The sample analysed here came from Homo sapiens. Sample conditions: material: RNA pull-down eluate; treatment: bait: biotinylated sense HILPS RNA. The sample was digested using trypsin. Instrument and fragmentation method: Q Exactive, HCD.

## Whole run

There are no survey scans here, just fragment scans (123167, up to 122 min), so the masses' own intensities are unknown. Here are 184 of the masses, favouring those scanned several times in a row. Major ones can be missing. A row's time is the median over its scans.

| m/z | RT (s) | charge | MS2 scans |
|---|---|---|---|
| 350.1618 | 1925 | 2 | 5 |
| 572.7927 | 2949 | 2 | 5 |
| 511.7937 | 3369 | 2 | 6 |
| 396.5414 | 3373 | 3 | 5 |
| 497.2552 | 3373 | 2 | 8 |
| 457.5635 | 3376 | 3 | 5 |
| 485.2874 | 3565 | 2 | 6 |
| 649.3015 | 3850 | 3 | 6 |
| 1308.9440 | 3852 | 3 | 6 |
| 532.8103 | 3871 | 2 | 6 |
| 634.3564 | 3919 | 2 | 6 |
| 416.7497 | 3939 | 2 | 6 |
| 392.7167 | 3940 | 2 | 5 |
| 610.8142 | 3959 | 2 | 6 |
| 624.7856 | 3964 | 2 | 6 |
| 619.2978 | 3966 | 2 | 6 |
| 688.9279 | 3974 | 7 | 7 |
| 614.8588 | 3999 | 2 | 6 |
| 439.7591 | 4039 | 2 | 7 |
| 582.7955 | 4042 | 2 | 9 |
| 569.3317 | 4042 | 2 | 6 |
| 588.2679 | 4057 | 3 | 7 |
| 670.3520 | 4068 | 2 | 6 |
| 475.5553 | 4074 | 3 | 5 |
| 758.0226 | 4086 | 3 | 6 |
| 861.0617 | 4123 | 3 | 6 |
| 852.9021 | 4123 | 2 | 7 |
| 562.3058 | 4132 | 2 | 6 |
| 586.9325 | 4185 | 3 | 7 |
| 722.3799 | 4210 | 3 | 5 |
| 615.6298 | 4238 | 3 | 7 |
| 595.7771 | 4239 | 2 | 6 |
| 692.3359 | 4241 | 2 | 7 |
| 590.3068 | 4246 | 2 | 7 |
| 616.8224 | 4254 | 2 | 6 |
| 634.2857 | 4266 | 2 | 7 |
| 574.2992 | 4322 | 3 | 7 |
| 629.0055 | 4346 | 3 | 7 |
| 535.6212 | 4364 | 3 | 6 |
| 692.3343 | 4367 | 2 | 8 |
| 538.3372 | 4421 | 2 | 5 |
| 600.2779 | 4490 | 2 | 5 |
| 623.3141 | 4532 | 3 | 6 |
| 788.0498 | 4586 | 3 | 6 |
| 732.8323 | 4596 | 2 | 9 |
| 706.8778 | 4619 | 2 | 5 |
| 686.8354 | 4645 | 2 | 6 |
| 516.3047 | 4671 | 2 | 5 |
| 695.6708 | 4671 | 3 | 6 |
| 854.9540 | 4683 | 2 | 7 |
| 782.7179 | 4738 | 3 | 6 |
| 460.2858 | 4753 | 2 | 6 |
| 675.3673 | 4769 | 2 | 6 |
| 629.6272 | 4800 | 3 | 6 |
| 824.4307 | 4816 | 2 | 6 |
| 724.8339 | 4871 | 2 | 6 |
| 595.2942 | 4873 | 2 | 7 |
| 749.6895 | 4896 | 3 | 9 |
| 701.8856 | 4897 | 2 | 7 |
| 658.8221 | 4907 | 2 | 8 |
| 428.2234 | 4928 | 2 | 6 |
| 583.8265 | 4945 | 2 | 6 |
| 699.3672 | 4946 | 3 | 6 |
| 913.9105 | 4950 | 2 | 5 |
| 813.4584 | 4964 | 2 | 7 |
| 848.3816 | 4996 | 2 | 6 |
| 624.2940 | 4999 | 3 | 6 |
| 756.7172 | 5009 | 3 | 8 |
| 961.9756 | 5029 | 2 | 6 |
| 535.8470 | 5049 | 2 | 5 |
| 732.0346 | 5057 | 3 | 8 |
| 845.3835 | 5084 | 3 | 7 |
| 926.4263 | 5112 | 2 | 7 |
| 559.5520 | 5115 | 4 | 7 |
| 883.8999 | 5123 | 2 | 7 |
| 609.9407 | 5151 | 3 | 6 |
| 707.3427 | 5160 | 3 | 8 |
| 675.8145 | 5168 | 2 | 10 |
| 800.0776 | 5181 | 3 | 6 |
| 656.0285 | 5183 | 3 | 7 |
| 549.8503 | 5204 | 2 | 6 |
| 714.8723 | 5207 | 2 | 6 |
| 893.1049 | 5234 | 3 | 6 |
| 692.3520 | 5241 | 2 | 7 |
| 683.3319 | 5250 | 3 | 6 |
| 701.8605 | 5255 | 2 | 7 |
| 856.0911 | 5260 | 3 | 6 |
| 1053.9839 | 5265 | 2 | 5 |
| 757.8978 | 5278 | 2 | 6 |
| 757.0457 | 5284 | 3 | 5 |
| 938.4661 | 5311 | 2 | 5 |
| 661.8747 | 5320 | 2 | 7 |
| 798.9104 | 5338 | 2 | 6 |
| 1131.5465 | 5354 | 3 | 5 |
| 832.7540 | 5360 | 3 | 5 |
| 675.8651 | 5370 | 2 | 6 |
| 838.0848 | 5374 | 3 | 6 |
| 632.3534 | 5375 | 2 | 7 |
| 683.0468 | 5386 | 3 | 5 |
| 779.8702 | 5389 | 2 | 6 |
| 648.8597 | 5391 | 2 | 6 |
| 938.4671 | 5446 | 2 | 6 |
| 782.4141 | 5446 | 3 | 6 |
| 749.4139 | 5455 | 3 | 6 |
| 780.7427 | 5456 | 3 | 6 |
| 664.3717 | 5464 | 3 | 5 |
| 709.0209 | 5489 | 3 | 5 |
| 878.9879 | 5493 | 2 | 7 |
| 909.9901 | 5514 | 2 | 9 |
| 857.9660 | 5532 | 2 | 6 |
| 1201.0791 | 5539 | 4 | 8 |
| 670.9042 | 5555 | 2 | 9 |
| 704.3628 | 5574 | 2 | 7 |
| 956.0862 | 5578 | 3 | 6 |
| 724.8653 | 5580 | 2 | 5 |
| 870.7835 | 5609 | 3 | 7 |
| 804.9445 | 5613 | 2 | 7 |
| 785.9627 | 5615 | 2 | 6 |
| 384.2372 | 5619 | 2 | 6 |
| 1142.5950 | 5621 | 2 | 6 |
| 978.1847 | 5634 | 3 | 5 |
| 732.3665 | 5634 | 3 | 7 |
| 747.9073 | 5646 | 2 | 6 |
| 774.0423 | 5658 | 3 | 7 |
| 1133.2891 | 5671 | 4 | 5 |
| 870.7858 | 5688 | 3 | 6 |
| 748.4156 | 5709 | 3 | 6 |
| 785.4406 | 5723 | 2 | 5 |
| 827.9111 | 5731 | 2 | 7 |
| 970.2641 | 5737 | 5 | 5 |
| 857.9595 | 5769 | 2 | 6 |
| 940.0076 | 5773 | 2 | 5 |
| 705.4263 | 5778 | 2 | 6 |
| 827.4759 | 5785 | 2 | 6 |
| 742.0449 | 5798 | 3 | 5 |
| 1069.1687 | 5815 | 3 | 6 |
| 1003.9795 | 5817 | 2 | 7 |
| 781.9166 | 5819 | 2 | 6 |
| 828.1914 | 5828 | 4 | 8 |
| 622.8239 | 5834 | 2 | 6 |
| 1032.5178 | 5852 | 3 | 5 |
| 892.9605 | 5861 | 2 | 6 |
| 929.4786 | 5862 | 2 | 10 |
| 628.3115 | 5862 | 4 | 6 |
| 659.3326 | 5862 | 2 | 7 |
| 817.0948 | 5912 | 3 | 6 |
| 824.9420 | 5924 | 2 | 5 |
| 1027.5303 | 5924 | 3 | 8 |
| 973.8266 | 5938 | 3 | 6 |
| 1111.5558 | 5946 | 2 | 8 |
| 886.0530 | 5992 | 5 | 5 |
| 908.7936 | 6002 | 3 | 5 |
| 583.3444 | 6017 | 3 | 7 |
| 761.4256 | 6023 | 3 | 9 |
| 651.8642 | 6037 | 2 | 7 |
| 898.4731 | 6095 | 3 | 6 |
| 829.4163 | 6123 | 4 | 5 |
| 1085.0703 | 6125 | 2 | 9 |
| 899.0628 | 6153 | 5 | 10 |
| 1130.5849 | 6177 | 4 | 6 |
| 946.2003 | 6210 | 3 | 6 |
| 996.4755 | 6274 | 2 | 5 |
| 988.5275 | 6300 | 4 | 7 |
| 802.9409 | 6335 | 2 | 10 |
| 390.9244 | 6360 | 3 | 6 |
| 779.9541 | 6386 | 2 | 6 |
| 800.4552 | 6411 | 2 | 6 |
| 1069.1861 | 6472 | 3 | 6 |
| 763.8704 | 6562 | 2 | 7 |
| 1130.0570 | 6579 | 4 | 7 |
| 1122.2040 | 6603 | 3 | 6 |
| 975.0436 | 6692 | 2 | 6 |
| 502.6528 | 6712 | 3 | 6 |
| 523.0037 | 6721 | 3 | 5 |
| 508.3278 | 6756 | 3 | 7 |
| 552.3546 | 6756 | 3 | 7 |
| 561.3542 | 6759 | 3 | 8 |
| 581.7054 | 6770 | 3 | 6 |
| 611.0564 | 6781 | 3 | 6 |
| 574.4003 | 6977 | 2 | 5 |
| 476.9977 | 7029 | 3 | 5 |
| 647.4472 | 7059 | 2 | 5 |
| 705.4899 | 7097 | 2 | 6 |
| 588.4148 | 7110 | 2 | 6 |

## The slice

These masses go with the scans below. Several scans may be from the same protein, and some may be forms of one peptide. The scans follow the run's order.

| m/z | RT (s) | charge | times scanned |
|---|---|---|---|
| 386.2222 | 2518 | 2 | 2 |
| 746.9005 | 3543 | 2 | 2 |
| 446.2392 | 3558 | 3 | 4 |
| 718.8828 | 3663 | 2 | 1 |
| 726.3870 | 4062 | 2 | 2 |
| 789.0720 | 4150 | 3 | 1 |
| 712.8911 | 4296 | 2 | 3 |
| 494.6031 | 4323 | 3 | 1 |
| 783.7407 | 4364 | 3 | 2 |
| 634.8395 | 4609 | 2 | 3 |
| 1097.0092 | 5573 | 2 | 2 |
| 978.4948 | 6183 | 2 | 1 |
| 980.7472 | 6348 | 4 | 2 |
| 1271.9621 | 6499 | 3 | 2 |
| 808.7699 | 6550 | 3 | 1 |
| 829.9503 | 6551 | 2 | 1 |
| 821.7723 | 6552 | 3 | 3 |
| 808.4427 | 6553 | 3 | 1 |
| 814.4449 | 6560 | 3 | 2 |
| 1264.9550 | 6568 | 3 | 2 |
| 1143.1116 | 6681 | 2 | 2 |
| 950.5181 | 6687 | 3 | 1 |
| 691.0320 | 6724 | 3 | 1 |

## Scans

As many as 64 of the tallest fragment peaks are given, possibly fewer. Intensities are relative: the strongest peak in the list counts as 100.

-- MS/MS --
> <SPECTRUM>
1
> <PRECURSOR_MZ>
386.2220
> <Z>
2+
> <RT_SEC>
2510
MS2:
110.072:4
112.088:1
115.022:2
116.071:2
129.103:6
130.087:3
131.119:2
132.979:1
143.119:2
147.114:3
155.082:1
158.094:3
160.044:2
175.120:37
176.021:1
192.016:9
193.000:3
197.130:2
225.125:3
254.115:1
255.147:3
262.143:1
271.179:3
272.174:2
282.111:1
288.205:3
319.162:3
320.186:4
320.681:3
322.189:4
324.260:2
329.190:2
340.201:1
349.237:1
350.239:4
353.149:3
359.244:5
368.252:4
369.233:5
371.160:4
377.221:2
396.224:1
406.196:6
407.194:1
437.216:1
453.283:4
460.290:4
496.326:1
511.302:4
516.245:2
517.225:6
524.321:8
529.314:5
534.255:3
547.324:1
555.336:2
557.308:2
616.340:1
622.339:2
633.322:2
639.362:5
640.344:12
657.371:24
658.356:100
Ranked matches: {"IQ[Ammonia-loss]STALR": 0.75, "something unlisted": 0.25}
Identified fragments: 112.09 [imm(R-NH3)] | 158.09 [y(1)-NH3] | 175.12 [y(1)] | 197.13 [a(2)] | 225.13 [b(2)] | 271.18 [y(2)-NH3] | 288.21 [y(2)] | 359.24 [y(3)] | 371.16 [internal-Q[Ammonia-loss]STA] | 377.22 [parent-H2O^2+] | 460.29 [y(4)] | 529.31 [y(5)-H2O] | 547.32 [y(5)] | 640.34 [y(6)-H2O] | 658.36 [y(6)]

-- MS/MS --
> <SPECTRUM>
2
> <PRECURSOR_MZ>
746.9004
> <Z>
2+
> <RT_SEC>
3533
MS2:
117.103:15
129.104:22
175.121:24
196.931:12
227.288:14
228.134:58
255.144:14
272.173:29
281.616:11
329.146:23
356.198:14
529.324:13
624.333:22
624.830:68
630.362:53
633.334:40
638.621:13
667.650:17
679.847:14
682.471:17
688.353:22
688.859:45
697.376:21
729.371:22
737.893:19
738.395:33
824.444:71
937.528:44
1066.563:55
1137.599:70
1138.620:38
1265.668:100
Ranked matches: {"VQQAELH[Carbamidomethyl]TGSLPR": 0.90}
Identified fragments: 175.12 [y(1)] | 228.13 [b(2)] | 255.14 [y(2)-NH3] | 272.17 [y(2)] | 329.15 [internal-QAE] | 356.20 [b(3)] | 624.33 [y(11)-H2O^2+] | 624.83 [y(11)-NH3^2+] | 630.36 [y(6)] | 633.33 [y(11)^2+] | 688.35 [y(12)-H2O^2+] | 688.86 [y(12)-NH3^2+] | 697.38 [y(12)^2+] | 737.89 [parent-H2O^2+] | 738.40 [parent-NH3^2+] | 824.44 [y(7)] | 937.53 [y(8)] | 1066.56 [y(9)] | 1137.60 [y(10)] | 1265.67 [y(11)]

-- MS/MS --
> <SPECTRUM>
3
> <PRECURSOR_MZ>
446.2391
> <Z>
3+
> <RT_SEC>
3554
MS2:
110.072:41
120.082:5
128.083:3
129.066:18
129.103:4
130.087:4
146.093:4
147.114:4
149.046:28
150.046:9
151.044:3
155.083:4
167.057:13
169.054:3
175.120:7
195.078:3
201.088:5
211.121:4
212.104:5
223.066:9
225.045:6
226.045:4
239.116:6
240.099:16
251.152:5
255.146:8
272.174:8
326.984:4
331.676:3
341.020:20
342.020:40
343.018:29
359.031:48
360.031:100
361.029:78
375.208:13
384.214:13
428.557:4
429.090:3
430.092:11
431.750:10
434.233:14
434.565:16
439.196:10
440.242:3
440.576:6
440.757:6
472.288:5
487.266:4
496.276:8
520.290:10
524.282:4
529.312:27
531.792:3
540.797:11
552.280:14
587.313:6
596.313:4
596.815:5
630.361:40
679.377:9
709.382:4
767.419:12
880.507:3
Relative to scan 2, this peptide measures about 156.09 Da lighter. The peaks in common include scan 2's y(1), y(2) and y(6).
Ranked matches: {"QQAELHTGSLPR": 0.99}
Identified fragments: 110.07 [imm(H)] | 175.12 [y(1)] | 239.12 [b(2)-H2O] | 240.10 [b(2)-NH3] | 255.15 [y(2)-NH3] | 272.17 [y(2)] | 375.21 [y(7)-H2O^2+] | 384.21 [y(7)^2+] | 431.75 [y(8)-H2O^2+] | 439.20 [b(4)-H2O] | 440.76 [y(8)^2+] | 472.29 [y(4)] | 496.28 [y(9)-H2O^2+] | 529.31 [y(5)] | 531.79 [y(10)-H2O^2+] | 540.80 [y(10)^2+] | 552.28 [b(5)-H2O] | 596.31 [y(11)-NH3^2+] | 596.82 [y(11)-NH3^2+ iso1] | 630.36 [y(6)] | 767.42 [y(7)] | 880.51 [y(8)]

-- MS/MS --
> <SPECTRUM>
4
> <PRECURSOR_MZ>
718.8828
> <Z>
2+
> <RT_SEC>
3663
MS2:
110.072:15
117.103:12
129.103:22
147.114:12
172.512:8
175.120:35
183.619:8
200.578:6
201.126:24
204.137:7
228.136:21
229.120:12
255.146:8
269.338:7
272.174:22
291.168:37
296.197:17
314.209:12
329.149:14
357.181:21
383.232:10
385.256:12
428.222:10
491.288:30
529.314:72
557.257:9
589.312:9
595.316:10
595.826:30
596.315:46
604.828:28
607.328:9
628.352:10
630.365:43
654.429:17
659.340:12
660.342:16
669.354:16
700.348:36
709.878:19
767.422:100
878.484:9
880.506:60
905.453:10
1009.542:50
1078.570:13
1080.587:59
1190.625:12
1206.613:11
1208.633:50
Against scan 2, this peptide measures about 56.04 Da lighter. The peaks in common include scan 2's y(1), y(2) and y(6). Shifted by that mass, divided by the ion's charge: that scan's y(12)^2+ to 669.35.
Ranked matches: {"VQ[Deamidated]QAELHTGSLPR": 0.99}
Identified fragments: 110.07 [imm(H)] | 175.12 [y(1)] | 201.13 [a(2)] | 229.12 [b(2)] | 255.15 [y(2)-NH3] | 272.17 [y(2)] | 329.15 [internal-Q[Deamidated]QA] | 357.18 [b(3)] | 385.26 [y(3)] | 428.22 [b(4)] | 529.31 [y(5)] | 557.26 [b(5)] | 595.83 [y(11)-H2O^2+] | 596.32 [y(11)-NH3^2+] | 604.83 [y(11)^2+] | 630.37 [y(6)] | 660.34 [y(12)-H2O^2+] | 669.35 [y(12)^2+] | 709.88 [parent-H2O^2+] | 767.42 [y(7)] | 880.51 [y(8)] | 1009.54 [y(9)] | 1080.59 [y(10)] | 1190.63 [y(11)-H2O] | 1208.63 [y(11)]

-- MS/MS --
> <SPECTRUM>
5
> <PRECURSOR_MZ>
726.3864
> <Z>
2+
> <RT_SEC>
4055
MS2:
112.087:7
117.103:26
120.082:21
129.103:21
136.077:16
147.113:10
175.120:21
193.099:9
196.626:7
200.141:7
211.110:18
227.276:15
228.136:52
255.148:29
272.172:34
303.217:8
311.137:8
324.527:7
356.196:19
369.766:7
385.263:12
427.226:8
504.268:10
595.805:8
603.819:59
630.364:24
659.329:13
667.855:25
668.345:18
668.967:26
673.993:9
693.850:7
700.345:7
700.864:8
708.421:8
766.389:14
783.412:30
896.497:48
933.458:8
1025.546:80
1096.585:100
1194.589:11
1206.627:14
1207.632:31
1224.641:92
Against scan 2, the neutral mass is about 41.03 Da lighter. Recurring here: scan 2's b(2), b(3), y(1), y(2) and y(6). Shifted by that mass: scan 2's y(7) to 783.41, y(8) to 896.50, y(9) to 1025.55, y(10) to 1096.59, y(11) to 1224.64.
Ranked matches: {"VQQAELH[Oxidation]TGSLPR": 0.90}
Identified fragments: 112.09 [imm(R-NH3)] | 175.12 [y(1)] | 200.14 [a(2)] | 211.11 [b(2)-NH3] | 228.14 [b(2)] | 255.15 [y(2)-NH3] | 272.17 [y(2)] | 356.20 [b(3)] | 385.26 [y(3)] | 427.23 [b(4)] | 504.27 [y(9)-H2O^2+] | 603.82 [y(11)-H2O^2+] | 630.36 [y(6)] | 667.86 [y(12)-H2O^2+] | 668.35 [y(12)-NH3^2+] | 766.39 [y(7)-NH3] | 783.41 [y(7)] | 896.50 [y(8)] | 1025.55 [y(9)] | 1096.59 [y(10)] | 1206.63 [y(11)-H2O] | 1207.63 [y(11)-NH3] | 1224.64 [y(11)]

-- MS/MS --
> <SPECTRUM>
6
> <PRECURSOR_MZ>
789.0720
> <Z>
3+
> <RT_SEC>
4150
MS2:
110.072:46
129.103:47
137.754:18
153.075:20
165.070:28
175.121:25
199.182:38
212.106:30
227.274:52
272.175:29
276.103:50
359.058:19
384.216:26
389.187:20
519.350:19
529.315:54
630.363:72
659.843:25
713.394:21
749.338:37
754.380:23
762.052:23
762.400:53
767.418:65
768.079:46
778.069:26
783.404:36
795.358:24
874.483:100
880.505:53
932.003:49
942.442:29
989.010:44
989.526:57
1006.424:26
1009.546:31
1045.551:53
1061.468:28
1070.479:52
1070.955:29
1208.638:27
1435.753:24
Compared with scan 5, the neutral mass is about 913.44 Da heavier. Shared peaks include that scan's y(1), y(2) and y(6).
Ranked matches: {"M[Oxidation]QLDNPSKVQQAELHTGSLPR": 0.99}
Identified fragments: 110.07 [imm(H)] | 175.12 [y(1)] | 212.11 [b(2)-CH4SO] | 272.18 [y(2)] | 276.10 [b(2)] | 384.22 [y(7)^2+] | 389.19 [b(3)] | 529.32 [y(5)] | 630.36 [y(6)] | 659.84 [y(12)-H2O^2+] | 767.42 [y(7)] | 783.40 [parent-NH3^3+] | 874.48 [y(16)^2+] | 880.51 [y(8)] | 989.01 [y(18)^2+] | 1009.55 [y(9)] | 1045.55 [y(19)^2+] | 1208.64 [y(11)] | 1435.75 [y(13)]

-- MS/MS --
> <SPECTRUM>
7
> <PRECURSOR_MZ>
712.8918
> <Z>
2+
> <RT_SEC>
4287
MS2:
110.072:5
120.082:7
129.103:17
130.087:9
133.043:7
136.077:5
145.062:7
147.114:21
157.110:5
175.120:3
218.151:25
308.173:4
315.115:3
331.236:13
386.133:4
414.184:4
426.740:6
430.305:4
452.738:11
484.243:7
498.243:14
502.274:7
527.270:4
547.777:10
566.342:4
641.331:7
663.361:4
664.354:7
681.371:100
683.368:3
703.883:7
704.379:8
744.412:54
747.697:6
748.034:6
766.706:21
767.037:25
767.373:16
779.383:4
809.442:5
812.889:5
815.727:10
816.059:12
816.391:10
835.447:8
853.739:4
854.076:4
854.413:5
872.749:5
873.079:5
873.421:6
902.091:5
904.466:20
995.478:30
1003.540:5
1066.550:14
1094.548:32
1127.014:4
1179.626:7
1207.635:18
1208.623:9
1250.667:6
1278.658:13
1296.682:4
Ranked matches: {"RPGAALDPGC[Carbamidomethyl]VLAK": 0.99}
Identified fragments: 129.10 [y(1)-H2O] | 130.09 [y(1)-NH3] | 133.04 [imm(C(cam))] | 147.11 [y(1)] | 218.15 [y(2)] | 315.12 [internal-PGC[Carbamidomethyl]] | 331.24 [y(3)] | 414.18 [internal-PGC[Carbamidomethyl]V] | 430.31 [y(4)] | 498.24 [b(10)^2+] | 527.27 [internal-PGC[Carbamidomethyl]VL] | 547.78 [b(11)^2+] | 566.34 [b(6)] | 663.36 [b(7)-H2O] | 681.37 [b(7)] | 703.88 [parent-H2O^2+] | 704.38 [parent-NH3^2+] | 744.41 [y(7)] | 835.45 [b(9)] | 995.48 [b(10)] | 1066.55 [a(11)] | 1094.55 [b(11)] | 1207.64 [b(12)] | 1250.67 [y(13)-H2O] | 1278.66 [b(13)]

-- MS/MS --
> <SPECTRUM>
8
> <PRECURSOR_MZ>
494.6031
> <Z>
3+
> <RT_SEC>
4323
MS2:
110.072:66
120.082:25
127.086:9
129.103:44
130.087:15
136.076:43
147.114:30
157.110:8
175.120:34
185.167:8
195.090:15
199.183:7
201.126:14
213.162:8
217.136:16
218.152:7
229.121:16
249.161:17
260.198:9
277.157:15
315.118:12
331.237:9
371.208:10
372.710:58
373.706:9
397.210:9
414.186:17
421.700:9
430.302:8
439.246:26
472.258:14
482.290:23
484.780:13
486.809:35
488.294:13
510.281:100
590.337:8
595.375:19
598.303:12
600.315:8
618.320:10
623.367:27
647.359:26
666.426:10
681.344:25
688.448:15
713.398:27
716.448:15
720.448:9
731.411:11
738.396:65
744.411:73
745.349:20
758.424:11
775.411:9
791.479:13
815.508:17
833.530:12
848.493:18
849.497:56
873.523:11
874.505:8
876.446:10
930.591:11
Relative to scan 7, the neutral mass is about 57.02 Da heavier. Recurring here: that scan's y(1), y(2), y(3), y(4) and y(7). Shifted by that mass: that scan's b(6) to 623.37, b(7) to 738.40.
Ranked matches: {"[Carbamidomethyl]-RPGAALDPGC[Carbamidomethyl]VLAK": 0.55, "something unlisted": 0.45}
Identified fragments: 129.10 [y(1)-H2O] | 130.09 [y(1)-NH3] | 147.11 [y(1)] | 201.13 [y(2)-NH3] | 218.15 [y(2)] | 331.24 [y(3)] | 372.71 [y(7)^2+] | 397.21 [internal-ALDP] | 414.19 [internal-PGC[Carbamidomethyl]V] | 430.30 [y(4)] | 439.25 [b(4)] | 482.29 [a(5)] | 510.28 [b(5)] | 590.34 [y(5)] | 595.38 [a(6)] | 598.30 [internal-PGC[Carbamidomethyl]VLA] | 623.37 [b(6)] | 647.36 [y(6)] | 738.40 [b(7)] | 744.41 [y(7)]

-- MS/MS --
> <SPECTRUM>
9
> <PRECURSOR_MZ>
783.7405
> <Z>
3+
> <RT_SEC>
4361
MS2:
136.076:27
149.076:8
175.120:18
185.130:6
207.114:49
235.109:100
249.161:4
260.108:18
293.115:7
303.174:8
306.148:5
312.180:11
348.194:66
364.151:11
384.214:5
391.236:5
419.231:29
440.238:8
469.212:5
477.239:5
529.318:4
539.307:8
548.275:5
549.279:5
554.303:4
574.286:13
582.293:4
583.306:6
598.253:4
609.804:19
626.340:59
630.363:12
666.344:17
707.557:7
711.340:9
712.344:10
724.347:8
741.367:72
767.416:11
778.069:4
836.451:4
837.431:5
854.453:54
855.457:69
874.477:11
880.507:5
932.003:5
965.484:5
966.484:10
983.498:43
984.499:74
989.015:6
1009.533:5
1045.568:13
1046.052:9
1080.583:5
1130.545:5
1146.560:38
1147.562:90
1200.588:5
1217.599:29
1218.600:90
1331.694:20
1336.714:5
Compared with scan 6, this peptide measures about 15.99 Da lighter. Recurring here: that scan's y(6), y(7), y(7)^2+, y(8), y(9), y(16)^2+, y(18)^2+ and y(19)^2+. Moved by the same mass: scan 6's b(2) to 260.11.
Ranked matches: {"MQLDNPSKVQQAELHTGSLPR": 0.90}
Identified fragments: 175.12 [y(1)] | 260.11 [b(2)] | 384.21 [y(7)^2+] | 529.32 [y(5)] | 630.36 [y(6)] | 767.42 [y(7)] | 778.07 [parent-NH3^3+] | 874.48 [y(16)^2+] | 880.51 [y(8)] | 989.02 [y(18)^2+] | 1009.53 [y(9)] | 1045.57 [y(19)^2+] | 1080.58 [y(10)] | 1336.71 [y(12)]

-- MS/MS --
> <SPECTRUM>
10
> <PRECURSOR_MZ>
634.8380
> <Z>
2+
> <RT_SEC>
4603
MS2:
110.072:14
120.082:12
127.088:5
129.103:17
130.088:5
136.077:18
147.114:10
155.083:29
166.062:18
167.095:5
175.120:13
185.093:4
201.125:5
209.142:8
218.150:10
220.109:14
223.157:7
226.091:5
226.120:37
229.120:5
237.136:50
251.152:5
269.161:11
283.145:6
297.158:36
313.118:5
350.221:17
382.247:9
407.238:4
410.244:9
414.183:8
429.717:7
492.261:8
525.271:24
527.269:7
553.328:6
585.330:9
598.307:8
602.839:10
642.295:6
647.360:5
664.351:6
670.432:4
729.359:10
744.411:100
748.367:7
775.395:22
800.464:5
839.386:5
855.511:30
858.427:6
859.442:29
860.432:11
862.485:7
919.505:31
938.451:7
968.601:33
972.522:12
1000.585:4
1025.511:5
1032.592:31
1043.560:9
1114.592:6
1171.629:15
Relative to scan 7, this peptide measures about 156.11 Da lighter. Recurring here: that scan's y(1), y(2) and y(7). Shifted by that mass: scan 7's b(6) to 410.24 (b(5) here), b(7) to 525.27 (b(6) here), b(10) to 839.39 (b(9) here), b(11) to 938.45 (b(10) here).
Ranked matches: {"PGAALDPGC[Carbamidomethyl]VLAK": 0.99}
Identified fragments: 127.09 [a(2)] | 129.10 [y(1)-H2O] | 130.09 [y(1)-NH3] | 147.11 [y(1)] | 155.08 [b(2)] | 201.13 [y(2)-NH3] | 218.15 [y(2)] | 226.12 [b(3)] | 229.12 [internal-LD] | 269.16 [a(4)] | 297.16 [b(4)] | 382.25 [a(5)] | 410.24 [b(5)] | 414.18 [internal-PGC[Carbamidomethyl]V] | 525.27 [b(6)] | 527.27 [internal-PGC[Carbamidomethyl]VL] | 598.31 [internal-PGC[Carbamidomethyl]VLA] | 647.36 [y(6)] | 744.41 [y(7)] | 839.39 [b(9)] | 859.44 [y(8)] | 938.45 [b(10)] | 972.52 [y(9)] | 1043.56 [y(10)] | 1114.59 [y(11)] | 1171.63 [y(12)]

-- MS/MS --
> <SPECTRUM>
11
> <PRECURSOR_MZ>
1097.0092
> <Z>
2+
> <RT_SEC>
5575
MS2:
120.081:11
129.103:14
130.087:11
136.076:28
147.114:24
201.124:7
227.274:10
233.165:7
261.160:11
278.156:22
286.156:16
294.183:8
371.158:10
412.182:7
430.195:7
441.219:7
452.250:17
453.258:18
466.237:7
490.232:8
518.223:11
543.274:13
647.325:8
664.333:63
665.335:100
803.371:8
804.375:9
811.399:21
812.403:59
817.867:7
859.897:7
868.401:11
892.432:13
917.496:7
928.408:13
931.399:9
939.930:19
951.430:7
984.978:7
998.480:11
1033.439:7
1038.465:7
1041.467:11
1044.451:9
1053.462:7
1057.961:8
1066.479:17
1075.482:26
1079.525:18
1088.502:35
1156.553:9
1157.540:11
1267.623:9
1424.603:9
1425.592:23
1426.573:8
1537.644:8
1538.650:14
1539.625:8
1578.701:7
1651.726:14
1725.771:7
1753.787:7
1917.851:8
Ranked matches: {"LSDGGLLLSYDGSSYTTYMK, carrying a sodium ion in place of a proton (+21.982 Da) at an undetermined site": 0.40, "something unlisted": 0.60}
Identified fragments: 129.10 [y(1)-H2O] | 130.09 [y(1)-NH3] | 136.08 [imm(Y)] | 147.11 [y(1)] | 201.12 [b(2)] | 278.16 [y(2)] | 412.18 [b(5)-H2O] | 430.20 [b(5)] | 441.22 [y(3)] | 543.27 [b(6)] | 1088.50 [parent-NH3^2+] | 1156.55 [b(11)] | 1537.64 [y(13)] | 1651.73 [b(16)]

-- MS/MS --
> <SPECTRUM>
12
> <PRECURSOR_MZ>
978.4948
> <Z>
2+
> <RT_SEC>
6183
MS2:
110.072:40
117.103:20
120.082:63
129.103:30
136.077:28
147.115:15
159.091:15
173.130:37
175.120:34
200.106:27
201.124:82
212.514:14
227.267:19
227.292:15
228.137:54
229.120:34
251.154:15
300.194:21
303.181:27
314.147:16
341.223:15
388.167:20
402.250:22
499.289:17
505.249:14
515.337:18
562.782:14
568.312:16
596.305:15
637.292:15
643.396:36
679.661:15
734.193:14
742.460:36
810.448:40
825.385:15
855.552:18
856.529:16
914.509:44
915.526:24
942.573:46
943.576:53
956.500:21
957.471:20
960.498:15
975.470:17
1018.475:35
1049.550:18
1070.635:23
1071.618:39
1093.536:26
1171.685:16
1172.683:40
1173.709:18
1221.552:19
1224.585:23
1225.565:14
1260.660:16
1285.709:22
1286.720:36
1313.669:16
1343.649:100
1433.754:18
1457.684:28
Ranked matches: {"EVFFM[Oxidation]NTQ[Deamidated]SIVQLVQR": 0.70, "EVFFM[Oxidation]N[Deamidated]TQSIVQLVQR": 0.15, "something unlisted": 0.15}
Identified fragments under the best match: 120.08 [imm(F)] | 175.12 [y(1)] | 201.12 [a(2)] | 229.12 [b(2)] | 300.19 [internal-SIV] | 303.18 [y(2)] | 341.22 [internal-IVQ] | 402.25 [y(3)] | 505.25 [b(4)-H2O] | 515.34 [y(4)] | 643.40 [y(5)] | 742.46 [y(6)] | 855.55 [y(7)] | 942.57 [y(8)] | 943.58 [y(8) iso1] | 1071.62 [y(9)] | 1172.68 [y(10)] | 1286.72 [y(11)] | 1433.75 [y(12)]

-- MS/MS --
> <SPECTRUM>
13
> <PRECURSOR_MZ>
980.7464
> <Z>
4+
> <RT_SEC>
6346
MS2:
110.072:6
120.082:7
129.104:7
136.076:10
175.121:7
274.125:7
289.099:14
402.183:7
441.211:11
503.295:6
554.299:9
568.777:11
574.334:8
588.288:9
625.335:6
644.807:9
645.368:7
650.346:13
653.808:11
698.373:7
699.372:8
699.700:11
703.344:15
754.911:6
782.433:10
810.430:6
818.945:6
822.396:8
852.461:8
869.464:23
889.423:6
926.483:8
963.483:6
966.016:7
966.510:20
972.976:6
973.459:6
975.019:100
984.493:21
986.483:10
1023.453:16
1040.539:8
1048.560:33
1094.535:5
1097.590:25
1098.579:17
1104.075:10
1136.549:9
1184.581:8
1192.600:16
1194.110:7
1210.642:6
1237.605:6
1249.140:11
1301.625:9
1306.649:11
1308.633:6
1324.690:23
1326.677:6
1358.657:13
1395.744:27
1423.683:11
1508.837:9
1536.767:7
Ranked matches: {"KEMAQYASNITSVLC[Carbamidomethyl]QFPSQQIANILDSHAATLNR": 0.99}
Identified fragments: 110.07 [imm(H)] | 120.08 [imm(F)] | 136.08 [imm(Y)] | 175.12 [y(1)] | 274.13 [internal-LC[Carbamidomethyl]] | 289.10 [internal-C[Carbamidomethyl]Q] | 402.18 [internal-LC[Carbamidomethyl]Q] | 441.21 [internal-PSQQ] | 503.30 [y(4)] | 554.30 [internal-PSQQI] | 568.78 [b(10)^2+] | 574.33 [y(5)] | 588.29 [b(5)] | 625.34 [internal-PSQQIA] | 645.37 [y(6)] | 650.35 [y(18)^3+] | 653.81 [b(12)-H2O^2+] | 698.37 [y(13)^2+] | 699.37 [y(19)^3+] | 699.70 [y(19)^3+ iso1] | 703.34 [b(13)-H2O^2+] | 754.91 [y(14)^2+] | 782.43 [y(7)] | 810.43 [y(15)-NH3^2+] | 818.95 [y(15)^2+] | 822.40 [b(7)] | 869.46 [y(8)] | 926.48 [y(17)^2+] | 966.02 [y(18)-H2O^2+] | 966.51 [y(26)^3+] | 975.02 [y(18)^2+] | 984.49 [y(9)] | 986.48 [b(17)^2+] | 1023.45 [b(9)] | 1048.56 [y(19)^2+] | 1097.59 [y(10)] | 1104.08 [y(20)-NH3^2+] | 1136.55 [b(10)] | 1192.60 [y(21)^2+] | 1210.64 [y(11)] | 1237.61 [b(11)] | 1249.14 [y(22)^2+] | 1324.69 [y(12)] | 1395.74 [y(13)] | 1423.68 [b(13)] | 1508.84 [y(14)] | 1536.77 [b(14)]

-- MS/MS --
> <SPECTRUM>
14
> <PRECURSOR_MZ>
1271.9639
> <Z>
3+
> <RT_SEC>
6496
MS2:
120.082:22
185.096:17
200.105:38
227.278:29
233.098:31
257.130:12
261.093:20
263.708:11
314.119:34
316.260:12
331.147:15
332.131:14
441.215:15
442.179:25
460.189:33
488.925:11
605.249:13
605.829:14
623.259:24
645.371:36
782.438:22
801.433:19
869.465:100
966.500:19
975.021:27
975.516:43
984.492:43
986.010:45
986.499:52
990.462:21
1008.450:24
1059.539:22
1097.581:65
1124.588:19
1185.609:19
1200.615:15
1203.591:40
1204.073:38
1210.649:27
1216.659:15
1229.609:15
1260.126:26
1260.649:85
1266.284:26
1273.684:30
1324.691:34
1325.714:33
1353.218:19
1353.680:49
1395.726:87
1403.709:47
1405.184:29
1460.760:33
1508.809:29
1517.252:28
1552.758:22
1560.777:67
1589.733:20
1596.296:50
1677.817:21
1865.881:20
Ranked matches: unknown

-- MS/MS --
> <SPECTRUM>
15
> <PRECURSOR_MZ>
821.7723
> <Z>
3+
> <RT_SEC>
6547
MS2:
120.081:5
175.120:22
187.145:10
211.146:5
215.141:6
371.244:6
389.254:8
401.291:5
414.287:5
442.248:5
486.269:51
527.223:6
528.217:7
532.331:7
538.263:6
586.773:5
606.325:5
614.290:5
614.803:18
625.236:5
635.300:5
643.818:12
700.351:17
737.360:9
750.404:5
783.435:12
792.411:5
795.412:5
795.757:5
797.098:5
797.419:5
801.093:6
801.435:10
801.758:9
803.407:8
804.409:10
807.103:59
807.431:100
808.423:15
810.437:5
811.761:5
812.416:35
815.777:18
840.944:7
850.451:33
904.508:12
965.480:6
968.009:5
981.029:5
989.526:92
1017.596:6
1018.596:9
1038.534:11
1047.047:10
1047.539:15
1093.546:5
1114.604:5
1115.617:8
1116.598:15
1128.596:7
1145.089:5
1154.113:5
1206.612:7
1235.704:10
Ranked matches: {"TLRDPSLPLLELQDIMTSVSGR with a sodium ion in place of a proton (+21.982 Da); the site is not settled": 0.90}
Identified fragments: 175.12 [y(1)] | 187.15 [a(2)] | 211.15 [internal-LP] | 215.14 [b(2)] | 371.24 [b(3)] | 486.27 [b(4)] | 538.26 [y(10)-H2O^2+] | 606.33 [y(6)] | 737.36 [y(7)] | 783.44 [b(7)] | 792.41 [y(14)^2+] | 807.43 [b(14)^2+] | 815.78 [parent-H2O^3+] | 840.94 [y(15)^2+] | 850.45 [y(8)] | 965.48 [y(9)] | 981.03 [y(18)-NH3^2+] | 989.53 [y(18)^2+] | 1038.53 [y(19)-NH3^2+] | 1047.05 [y(19)^2+] | 1093.55 [y(10)] | 1116.60 [b(20)^2+] | 1145.09 [b(21)^2+] | 1206.61 [y(11)]

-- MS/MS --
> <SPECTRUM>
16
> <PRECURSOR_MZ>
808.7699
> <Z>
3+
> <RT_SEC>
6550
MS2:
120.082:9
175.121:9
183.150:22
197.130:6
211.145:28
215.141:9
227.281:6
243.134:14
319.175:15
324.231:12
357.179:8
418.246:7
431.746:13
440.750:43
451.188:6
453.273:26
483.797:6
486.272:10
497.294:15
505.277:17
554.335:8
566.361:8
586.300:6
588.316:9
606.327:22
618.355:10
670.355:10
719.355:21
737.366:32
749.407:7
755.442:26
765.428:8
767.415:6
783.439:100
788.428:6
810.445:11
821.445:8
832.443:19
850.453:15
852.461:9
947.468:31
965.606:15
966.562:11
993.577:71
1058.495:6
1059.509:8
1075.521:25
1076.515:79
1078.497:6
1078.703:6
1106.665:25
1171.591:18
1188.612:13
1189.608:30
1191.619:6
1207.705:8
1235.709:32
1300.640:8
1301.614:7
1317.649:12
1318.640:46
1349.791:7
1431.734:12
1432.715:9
Against scan 15, the neutral mass is about 39.01 Da lighter. The peaks in common include scan 15's b(2), b(4), b(7), y(1), y(6), y(7) and y(8). Moved by the same mass, divided by the ion's charge: scan 15's y(15)^2+ to 821.45.
Ranked matches: {"TLRDPSLPLLELQ[Ammonia-loss]DIMTSVSGR": 0.75, "something unlisted": 0.25}
Identified fragments: 175.12 [y(1)] | 183.15 [internal-LP-CO] | 197.13 [b(2)-H2O] | 211.15 [internal-LP] | 215.14 [b(2)] | 243.13 [internal-LE] | 319.18 [y(3)] | 324.23 [internal-LPL] | 418.25 [y(4)] | 431.75 [b(8)-H2O^2+] | 440.75 [b(8)^2+] | 453.27 [internal-PLLE] | 486.27 [b(4)] | 497.29 [b(9)^2+] | 505.28 [y(5)] | 566.36 [internal-PLLEL] | 586.30 [y(11)-H2O^2+] | 588.32 [y(6)-H2O] | 606.33 [y(6)] | 618.36 [b(11)^2+] | 670.36 [b(6)] | 719.36 [y(7)-H2O] | 737.37 [y(7)] | 755.44 [a(7)] | 765.43 [b(7)-H2O] | 783.44 [b(7)] | 821.45 [y(15)^2+] | 832.44 [y(8)-H2O] | 850.45 [y(8)] | 947.47 [y(9)-H2O] | 993.58 [b(9)] | 1058.50 [y(10)-H2O] | 1076.52 [y(10)] | 1106.67 [b(10)] | 1171.59 [y(11)-H2O] | 1189.61 [y(11)] | 1235.71 [b(11)] | 1300.64 [y(12)-H2O] | 1301.61 [y(12)-NH3] | 1318.64 [y(12)] | 1431.73 [y(13)]

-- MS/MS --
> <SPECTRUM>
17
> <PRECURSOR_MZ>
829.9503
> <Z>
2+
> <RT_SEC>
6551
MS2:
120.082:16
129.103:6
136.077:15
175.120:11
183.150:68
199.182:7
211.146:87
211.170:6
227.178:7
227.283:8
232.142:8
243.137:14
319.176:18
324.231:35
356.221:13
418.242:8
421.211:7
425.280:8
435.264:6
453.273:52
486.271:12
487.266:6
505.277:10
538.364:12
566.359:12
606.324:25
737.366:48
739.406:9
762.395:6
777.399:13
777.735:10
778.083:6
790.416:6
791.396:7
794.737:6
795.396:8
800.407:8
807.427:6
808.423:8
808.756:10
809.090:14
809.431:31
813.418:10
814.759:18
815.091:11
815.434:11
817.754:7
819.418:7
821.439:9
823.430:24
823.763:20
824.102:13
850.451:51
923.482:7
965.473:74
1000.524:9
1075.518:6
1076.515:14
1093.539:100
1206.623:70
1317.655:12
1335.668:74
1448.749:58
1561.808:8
Against scan 15, the neutral mass is about 804.41 Da lighter. Shared peaks include scan 15's y(1), y(6), y(7), y(8), y(9), y(10) and y(11).
Ranked matches: {"PLLELQDIMTSVSGR": 0.99}
Identified fragments: 175.12 [y(1)] | 183.15 [a(2)] | 199.18 [internal-LL-CO] | 211.15 [b(2)] | 227.18 [internal-LL] | 232.14 [y(2)] | 243.14 [internal-LE] | 319.18 [y(3)] | 324.23 [b(3)] | 356.22 [internal-LLE] | 418.24 [y(4)] | 425.28 [a(4)] | 435.26 [b(4)-H2O] | 453.27 [b(4)] | 487.27 [y(5)-H2O] | 505.28 [y(5)] | 538.36 [a(5)] | 566.36 [b(5)] | 606.32 [y(6)] | 737.37 [y(7)] | 821.44 [parent-NH3^2+] | 850.45 [y(8)] | 965.47 [y(9)] | 1075.52 [y(10)-H2O] | 1076.52 [y(10)-NH3] | 1093.54 [y(10)] | 1206.62 [y(11)] | 1317.66 [y(12)-H2O] | 1335.67 [y(12)] | 1448.75 [y(13)]

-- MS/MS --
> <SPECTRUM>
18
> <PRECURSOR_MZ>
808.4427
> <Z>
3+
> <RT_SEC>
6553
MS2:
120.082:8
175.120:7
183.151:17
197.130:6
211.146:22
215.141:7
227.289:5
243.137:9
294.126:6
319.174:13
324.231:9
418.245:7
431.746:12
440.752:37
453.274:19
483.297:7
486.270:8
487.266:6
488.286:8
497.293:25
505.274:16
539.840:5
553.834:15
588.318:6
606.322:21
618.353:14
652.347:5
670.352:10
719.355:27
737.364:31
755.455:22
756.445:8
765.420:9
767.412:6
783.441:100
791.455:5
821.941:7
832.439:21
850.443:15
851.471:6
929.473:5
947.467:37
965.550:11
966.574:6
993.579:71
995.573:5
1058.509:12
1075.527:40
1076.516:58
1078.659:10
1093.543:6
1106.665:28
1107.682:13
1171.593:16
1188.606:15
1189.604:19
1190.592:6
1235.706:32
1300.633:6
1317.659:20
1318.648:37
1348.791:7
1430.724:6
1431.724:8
Relative to scan 15, this peptide measures about 39.99 Da lighter. Recurring here: that scan's b(2), b(4), b(7), y(1), y(6), y(7) and y(8).
Ranked matches: {"TLRDPSLPLLELQD[Dehydrated]IMTSVSGR": 0.80, "something unlisted": 0.20}
Identified fragments: 175.12 [y(1)] | 183.15 [internal-LP-CO] | 197.13 [b(2)-H2O] | 211.15 [internal-LP] | 215.14 [b(2)] | 243.14 [internal-LE] | 319.17 [y(3)] | 324.23 [internal-LPL] | 418.25 [y(4)] | 431.75 [b(8)-H2O^2+] | 440.75 [b(8)^2+] | 453.27 [internal-PLLE] | 486.27 [b(4)] | 487.27 [y(5)-H2O] | 488.29 [b(9)-H2O^2+] | 497.29 [b(9)^2+] | 505.27 [y(5)] | 553.83 [b(10)^2+] | 588.32 [y(6)-H2O] | 606.32 [y(6)] | 618.35 [b(11)^2+] | 652.35 [b(6)-H2O] | 670.35 [b(6)] | 719.36 [y(7)-H2O] | 737.36 [y(7)] | 765.42 [b(7)-H2O] | 783.44 [b(7)] | 832.44 [y(8)-H2O] | 850.44 [y(8)] | 929.47 [y(9)-H2O] | 947.47 [y(9)] | 993.58 [b(9)] | 1058.51 [y(10)-NH3] | 1075.53 [y(10)] | 1106.67 [b(10)] | 1171.59 [y(11)-NH3] | 1188.61 [y(11)] | 1189.60 [y(11) iso1] | 1235.71 [b(11)] | 1300.63 [y(12)-NH3] | 1317.66 [y(12)] | 1348.79 [b(12)] | 1430.72 [y(13)] | 1431.72 [y(13) iso1]

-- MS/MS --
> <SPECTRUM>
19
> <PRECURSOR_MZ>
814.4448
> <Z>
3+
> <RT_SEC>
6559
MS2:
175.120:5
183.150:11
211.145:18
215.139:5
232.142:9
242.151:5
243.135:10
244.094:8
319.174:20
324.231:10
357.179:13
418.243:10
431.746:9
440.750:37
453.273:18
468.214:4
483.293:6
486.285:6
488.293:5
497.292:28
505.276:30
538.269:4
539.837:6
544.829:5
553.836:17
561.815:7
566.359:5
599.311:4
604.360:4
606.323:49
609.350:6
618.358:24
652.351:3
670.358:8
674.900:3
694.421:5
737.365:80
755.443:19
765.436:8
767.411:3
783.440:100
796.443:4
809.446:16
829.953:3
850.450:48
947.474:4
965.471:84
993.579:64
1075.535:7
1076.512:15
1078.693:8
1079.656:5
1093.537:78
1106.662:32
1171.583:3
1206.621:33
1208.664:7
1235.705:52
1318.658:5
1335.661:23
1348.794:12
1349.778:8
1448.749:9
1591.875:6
Against scan 15, the neutral mass is about 21.98 Da lighter. The peaks in common include scan 15's b(7), y(1), y(6), y(7), y(8), y(9), y(10) and y(11). Shifted by that mass, divided by the ion's charge: scan 15's b(14)^2+ to 796.44, y(15)^2+ to 829.95.
Ranked matches: {"TLRDPSLPLLELQDIMTSVSGR": 0.99}
Identified fragments: 175.12 [y(1)] | 183.15 [internal-LP-CO] | 211.15 [internal-LP] | 215.14 [b(2)] | 232.14 [y(2)] | 242.15 [internal-LQ] | 243.14 [internal-LE] | 244.09 [internal-QD] | 319.17 [y(3)] | 324.23 [internal-LPL] | 357.18 [internal-LQD] | 418.24 [y(4)] | 431.75 [b(8)-H2O^2+] | 440.75 [b(8)^2+] | 453.27 [internal-PLLE] | 497.29 [b(9)^2+] | 505.28 [y(5)] | 538.27 [y(10)-H2O^2+] | 544.83 [b(10)-H2O^2+] | 553.84 [b(10)^2+] | 566.36 [internal-PLLEL] | 606.32 [y(6)] | 609.35 [b(11)-H2O^2+] | 618.36 [b(11)^2+] | 652.35 [b(6)-H2O] | 670.36 [b(6)] | 674.90 [b(12)^2+] | 694.42 [internal-PLLELQ] | 737.37 [y(7)] | 755.44 [a(7)] | 765.44 [b(7)-H2O] | 783.44 [b(7)] | 796.44 [b(14)^2+] | 829.95 [y(15)^2+] | 850.45 [y(8)] | 947.47 [y(9)-H2O] | 965.47 [y(9)] | 993.58 [b(9)] | 1075.54 [y(10)-H2O] | 1076.51 [y(10)-NH3] | 1093.54 [y(10)] | 1106.66 [b(10)] | 1206.62 [y(11)] | 1235.71 [b(11)] | 1335.66 [y(12)] | 1348.79 [b(12)] | 1448.75 [y(13)] | 1591.88 [b(14)]

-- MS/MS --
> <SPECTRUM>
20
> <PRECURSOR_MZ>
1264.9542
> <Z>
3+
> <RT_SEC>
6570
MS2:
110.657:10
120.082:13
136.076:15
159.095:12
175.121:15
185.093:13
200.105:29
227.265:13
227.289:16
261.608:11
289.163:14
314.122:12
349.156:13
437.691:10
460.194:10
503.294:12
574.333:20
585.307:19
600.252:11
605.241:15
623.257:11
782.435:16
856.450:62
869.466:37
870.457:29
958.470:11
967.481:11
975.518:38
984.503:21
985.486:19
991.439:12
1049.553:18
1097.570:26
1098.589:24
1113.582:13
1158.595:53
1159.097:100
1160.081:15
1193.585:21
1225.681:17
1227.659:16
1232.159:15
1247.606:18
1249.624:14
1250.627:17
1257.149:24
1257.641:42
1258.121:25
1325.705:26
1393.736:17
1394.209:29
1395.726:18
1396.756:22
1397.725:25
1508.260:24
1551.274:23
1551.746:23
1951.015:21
Relative to scan 13, this peptide measures about 127.12 Da lighter. The peaks in common include scan 13's y(1), y(4), y(5), y(7), y(8), y(9) and y(10).
Ranked matches: {"EMAQYASNITSVLC[Carbamidomethyl]QFPSQQIAN[Deamidated]ILDSHAATLNR": 0.85, "something unlisted": 0.15}
Identified fragments: 120.08 [imm(F)] | 136.08 [imm(Y)] | 175.12 [y(1)] | 289.16 [y(2)] | 314.12 [b(3)-H2O] | 460.19 [b(4)] | 503.29 [y(4)] | 574.33 [y(5)] | 605.24 [b(5)-H2O] | 623.26 [b(5)] | 782.44 [y(7)] | 869.47 [y(8)] | 967.48 [y(9)-NH3] | 975.52 [y(18)^2+] | 984.50 [y(9)] | 991.44 [b(9)-NH3] | 1097.57 [y(10)] | 1249.62 [y(22)^2+] | 1325.71 [y(12)] | 1396.76 [y(13)]

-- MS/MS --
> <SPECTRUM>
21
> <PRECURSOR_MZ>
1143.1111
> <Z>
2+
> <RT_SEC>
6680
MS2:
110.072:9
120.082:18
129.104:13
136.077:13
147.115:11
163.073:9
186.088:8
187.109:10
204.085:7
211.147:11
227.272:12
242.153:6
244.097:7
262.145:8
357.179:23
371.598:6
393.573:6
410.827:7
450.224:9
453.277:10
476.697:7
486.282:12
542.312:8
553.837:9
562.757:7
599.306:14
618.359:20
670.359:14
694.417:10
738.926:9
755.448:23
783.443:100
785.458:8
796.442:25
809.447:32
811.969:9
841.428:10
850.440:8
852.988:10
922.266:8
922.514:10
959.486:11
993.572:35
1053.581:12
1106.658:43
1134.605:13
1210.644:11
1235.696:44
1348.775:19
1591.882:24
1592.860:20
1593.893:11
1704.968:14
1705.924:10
Compared with scan 19, the neutral mass is about 156.10 Da lighter. The peaks in common include scan 19's b(9), b(10), b(10)^2+, b(11), b(11)^2+, b(12), b(14) and b(14)^2+. Moved by the same mass: that scan's y(3) to 163.07 (y(2) here), y(4) to 262.15 (y(3) here), y(6) to 450.22 (y(5) here).
Ranked matches: {"TLRDPSLPLLELQDIMTSVSG": 0.99}
Identified fragments: 163.07 [y(2)] | 187.11 [internal-SV] | 211.15 [internal-LP] | 242.15 [internal-LQ] | 244.10 [internal-QD] | 262.15 [y(3)] | 357.18 [internal-LQD] | 450.22 [y(5)] | 453.28 [internal-PLLE] | 553.84 [b(10)^2+] | 618.36 [b(11)^2+] | 670.36 [b(6)] | 694.42 [internal-PLLELQ] | 738.93 [b(13)^2+] | 755.45 [a(7)] | 783.44 [b(7)] | 796.44 [b(14)^2+] | 852.99 [b(15)^2+] | 993.57 [b(9)] | 1053.58 [b(19)-NH3^2+] | 1106.66 [b(10)] | 1134.61 [parent-NH3^2+] | 1235.70 [b(11)] | 1348.78 [b(12)] | 1591.88 [b(14)] | 1704.97 [b(15)]

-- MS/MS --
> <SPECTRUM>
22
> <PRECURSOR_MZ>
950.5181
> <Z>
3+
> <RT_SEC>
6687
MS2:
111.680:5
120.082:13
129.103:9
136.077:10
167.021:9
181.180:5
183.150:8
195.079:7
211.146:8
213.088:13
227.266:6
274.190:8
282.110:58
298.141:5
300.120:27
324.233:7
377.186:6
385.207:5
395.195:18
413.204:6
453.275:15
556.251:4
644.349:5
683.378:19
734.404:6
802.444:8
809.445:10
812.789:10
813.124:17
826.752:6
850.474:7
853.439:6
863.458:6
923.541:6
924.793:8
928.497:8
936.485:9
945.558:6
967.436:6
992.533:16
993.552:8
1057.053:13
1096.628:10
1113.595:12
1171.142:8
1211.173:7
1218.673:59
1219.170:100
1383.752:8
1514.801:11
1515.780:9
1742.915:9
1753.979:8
Ranked matches: {"DPSLPLLELQDIMTSVSGRIPPNVEK as its M+1 isotope": 0.90}
Identified fragments: 129.10 [y(1)-H2O] | 183.15 [internal-LP-CO] | 195.08 [b(2)-H2O] | 211.15 [internal-LP] | 213.09 [b(2)] | 282.11 [b(3)-H2O] | 300.12 [b(3)] | 385.21 [a(4)] | 395.20 [b(4)-H2O] | 413.20 [b(4)] | 453.28 [internal-PLLE] | 683.38 [y(6)] | 850.47 [y(23)^3+] | 863.46 [y(16)-NH3^2+] | 992.53 [y(18)^2+] | 1057.05 [y(19)^2+] | 1113.60 [y(20)^2+] | 1218.67 [y(22)^2+] | 1219.17 [y(22)^2+ iso1] | 1383.75 [y(13)] | 1514.80 [y(14)] | 1742.92 [y(16)]

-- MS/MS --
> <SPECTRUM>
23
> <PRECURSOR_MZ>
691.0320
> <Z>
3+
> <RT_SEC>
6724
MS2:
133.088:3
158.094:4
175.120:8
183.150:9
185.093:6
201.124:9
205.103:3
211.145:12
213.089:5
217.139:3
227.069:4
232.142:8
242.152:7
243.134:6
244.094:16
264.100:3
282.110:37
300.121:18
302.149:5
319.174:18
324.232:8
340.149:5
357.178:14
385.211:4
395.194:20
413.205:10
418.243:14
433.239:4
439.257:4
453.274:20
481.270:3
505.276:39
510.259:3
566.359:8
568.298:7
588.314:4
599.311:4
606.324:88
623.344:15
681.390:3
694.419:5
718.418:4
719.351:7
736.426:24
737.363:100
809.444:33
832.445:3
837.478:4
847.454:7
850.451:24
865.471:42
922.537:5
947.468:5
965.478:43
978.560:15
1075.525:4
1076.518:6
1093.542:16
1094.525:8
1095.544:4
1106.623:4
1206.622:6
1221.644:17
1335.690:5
Against scan 19, the neutral mass is about 370.24 Da lighter. Recurring here: scan 19's y(4), y(5), y(6), y(7), y(8), y(9), y(10) and y(11). Shifted by that mass: that scan's b(6) to 300.12 (b(3) here), b(7) to 413.21 (b(4) here), b(9) to 623.34 (b(6) here), b(10) to 736.43 (b(7) here), b(11) to 865.47 (b(8) here).
Ranked matches: {"DPSLPLLELQDIMTSVSGR": 0.99}
Identified fragments: 158.09 [y(1)-NH3] | 175.12 [y(1)] | 183.15 [internal-LP-CO] | 185.09 [a(2)] | 201.12 [internal-SL] | 211.15 [internal-LP] | 213.09 [b(2)] | 232.14 [y(2)] | 242.15 [internal-LQ] | 243.13 [internal-LE] | 244.09 [internal-QD] | 282.11 [b(3)-H2O] | 300.12 [b(3)] | 302.15 [y(3)-NH3] | 319.17 [y(3)] | 324.23 [internal-LPL] | 357.18 [internal-LQD] | 385.21 [a(4)] | 395.19 [b(4)-H2O] | 413.21 [b(4)] | 418.24 [y(4)] | 453.27 [internal-PLLE] | 505.28 [y(5)] | 510.26 [b(5)] | 566.36 [internal-PLLEL] | 588.31 [y(6)-H2O] | 606.32 [y(6)] | 623.34 [b(6)] | 694.42 [internal-PLLELQ] | 718.42 [b(7)-H2O] | 719.35 [y(7)-H2O] | 736.43 [b(7)] | 737.36 [y(7)] | 832.45 [y(8)-H2O] | 837.48 [a(8)] | 847.45 [b(8)-H2O] | 850.45 [y(8)] | 865.47 [b(8)] | 947.47 [y(9)-H2O] | 965.48 [y(9)] | 978.56 [b(9)] | 1075.53 [y(10)-H2O] | 1076.52 [y(10)-NH3] | 1093.54 [y(10)] | 1106.62 [b(10)] | 1206.62 [y(11)] | 1221.64 [b(11)]

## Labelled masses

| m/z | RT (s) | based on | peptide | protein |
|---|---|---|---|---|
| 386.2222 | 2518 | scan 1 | IQ[Ammonia-loss]STALR (uncertain) | ACACA, if the peptide is right |
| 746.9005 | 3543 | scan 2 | VQQAELH[Carbamidomethyl]TGSLPR | ACACA |
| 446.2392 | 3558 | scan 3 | QQAELHTGSLPR | ACACA |
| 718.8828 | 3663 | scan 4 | VQ[Deamidated]QAELHTGSLPR | ACACA |
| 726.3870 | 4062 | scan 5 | VQQAELH[Oxidation]TGSLPR | ACACA |
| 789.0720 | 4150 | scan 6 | M[Oxidation]QLDNPSKVQQAELHTGSLPR | ACACA |
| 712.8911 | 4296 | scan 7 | RPGAALDPGC[Carbamidomethyl]VLAK | ACACA |
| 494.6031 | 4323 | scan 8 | [Carbamidomethyl]-RPGAALDPGC[Carbamidomethyl]VLAK (uncertain) | ACACA, if the peptide is right |
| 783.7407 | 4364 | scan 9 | MQLDNPSKVQQAELHTGSLPR | ACACA |
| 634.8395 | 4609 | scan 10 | PGAALDPGC[Carbamidomethyl]VLAK | ACACA |
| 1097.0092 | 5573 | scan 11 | LSDGGLLLSYDGSSYTTYMK with a sodium ion in place of a proton (+21.982 Da); the site is not settled (only a guess) | ACACA, if the peptide is right |
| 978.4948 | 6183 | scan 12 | EVFFM[Oxidation]NTQ[Deamidated]SIVQLVQR (site uncertain) | ACACA |
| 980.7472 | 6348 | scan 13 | KEMAQYASNITSVLC[Carbamidomethyl]QFPSQQIANILDSHAATLNR | ACACA |
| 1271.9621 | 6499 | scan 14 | no label | - |
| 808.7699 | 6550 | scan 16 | TLRDPSLPLLELQ[Ammonia-loss]DIMTSVSGR (uncertain) | ACACA, if the peptide is right |
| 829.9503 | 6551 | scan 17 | PLLELQDIMTSVSGR | ACACA |
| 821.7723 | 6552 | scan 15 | TLRDPSLPLLELQDIMTSVSGR, carrying a sodium ion in place of a proton (+21.982 Da) at an undetermined site | ACACA |
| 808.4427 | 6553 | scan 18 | TLRDPSLPLLELQD[Dehydrated]IMTSVSGR (uncertain) | ACACA, if the peptide is right |
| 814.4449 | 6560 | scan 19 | TLRDPSLPLLELQDIMTSVSGR | ACACA |
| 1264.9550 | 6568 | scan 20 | EMAQYASNITSVLC[Carbamidomethyl]QFPSQQIAN[Deamidated]ILDSHAATLNR | ACACA |
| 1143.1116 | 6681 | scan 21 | TLRDPSLPLLELQDIMTSVSG | ACACA |
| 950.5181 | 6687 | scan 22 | DPSLPLLELQDIMTSVSGRIPPNVEK as its M+1 isotope | ACACA |
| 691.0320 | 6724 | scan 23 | DPSLPLLELQDIMTSVSGR | ACACA |

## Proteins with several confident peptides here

- Scans 2, 3, 4, 5, 6, 7, 9, 10, 12, 13, 15, 17, 19, 20, 21, 22 and 23: 13 peptides of Acetyl-CoA carboxylase 1 (ACACA, Q13085). These scans cover residues 804-838, 888-916, 920-954 and 959-974 of its 2346 residues. Scans 1, 8, 11, 16 and 18 may belong here too.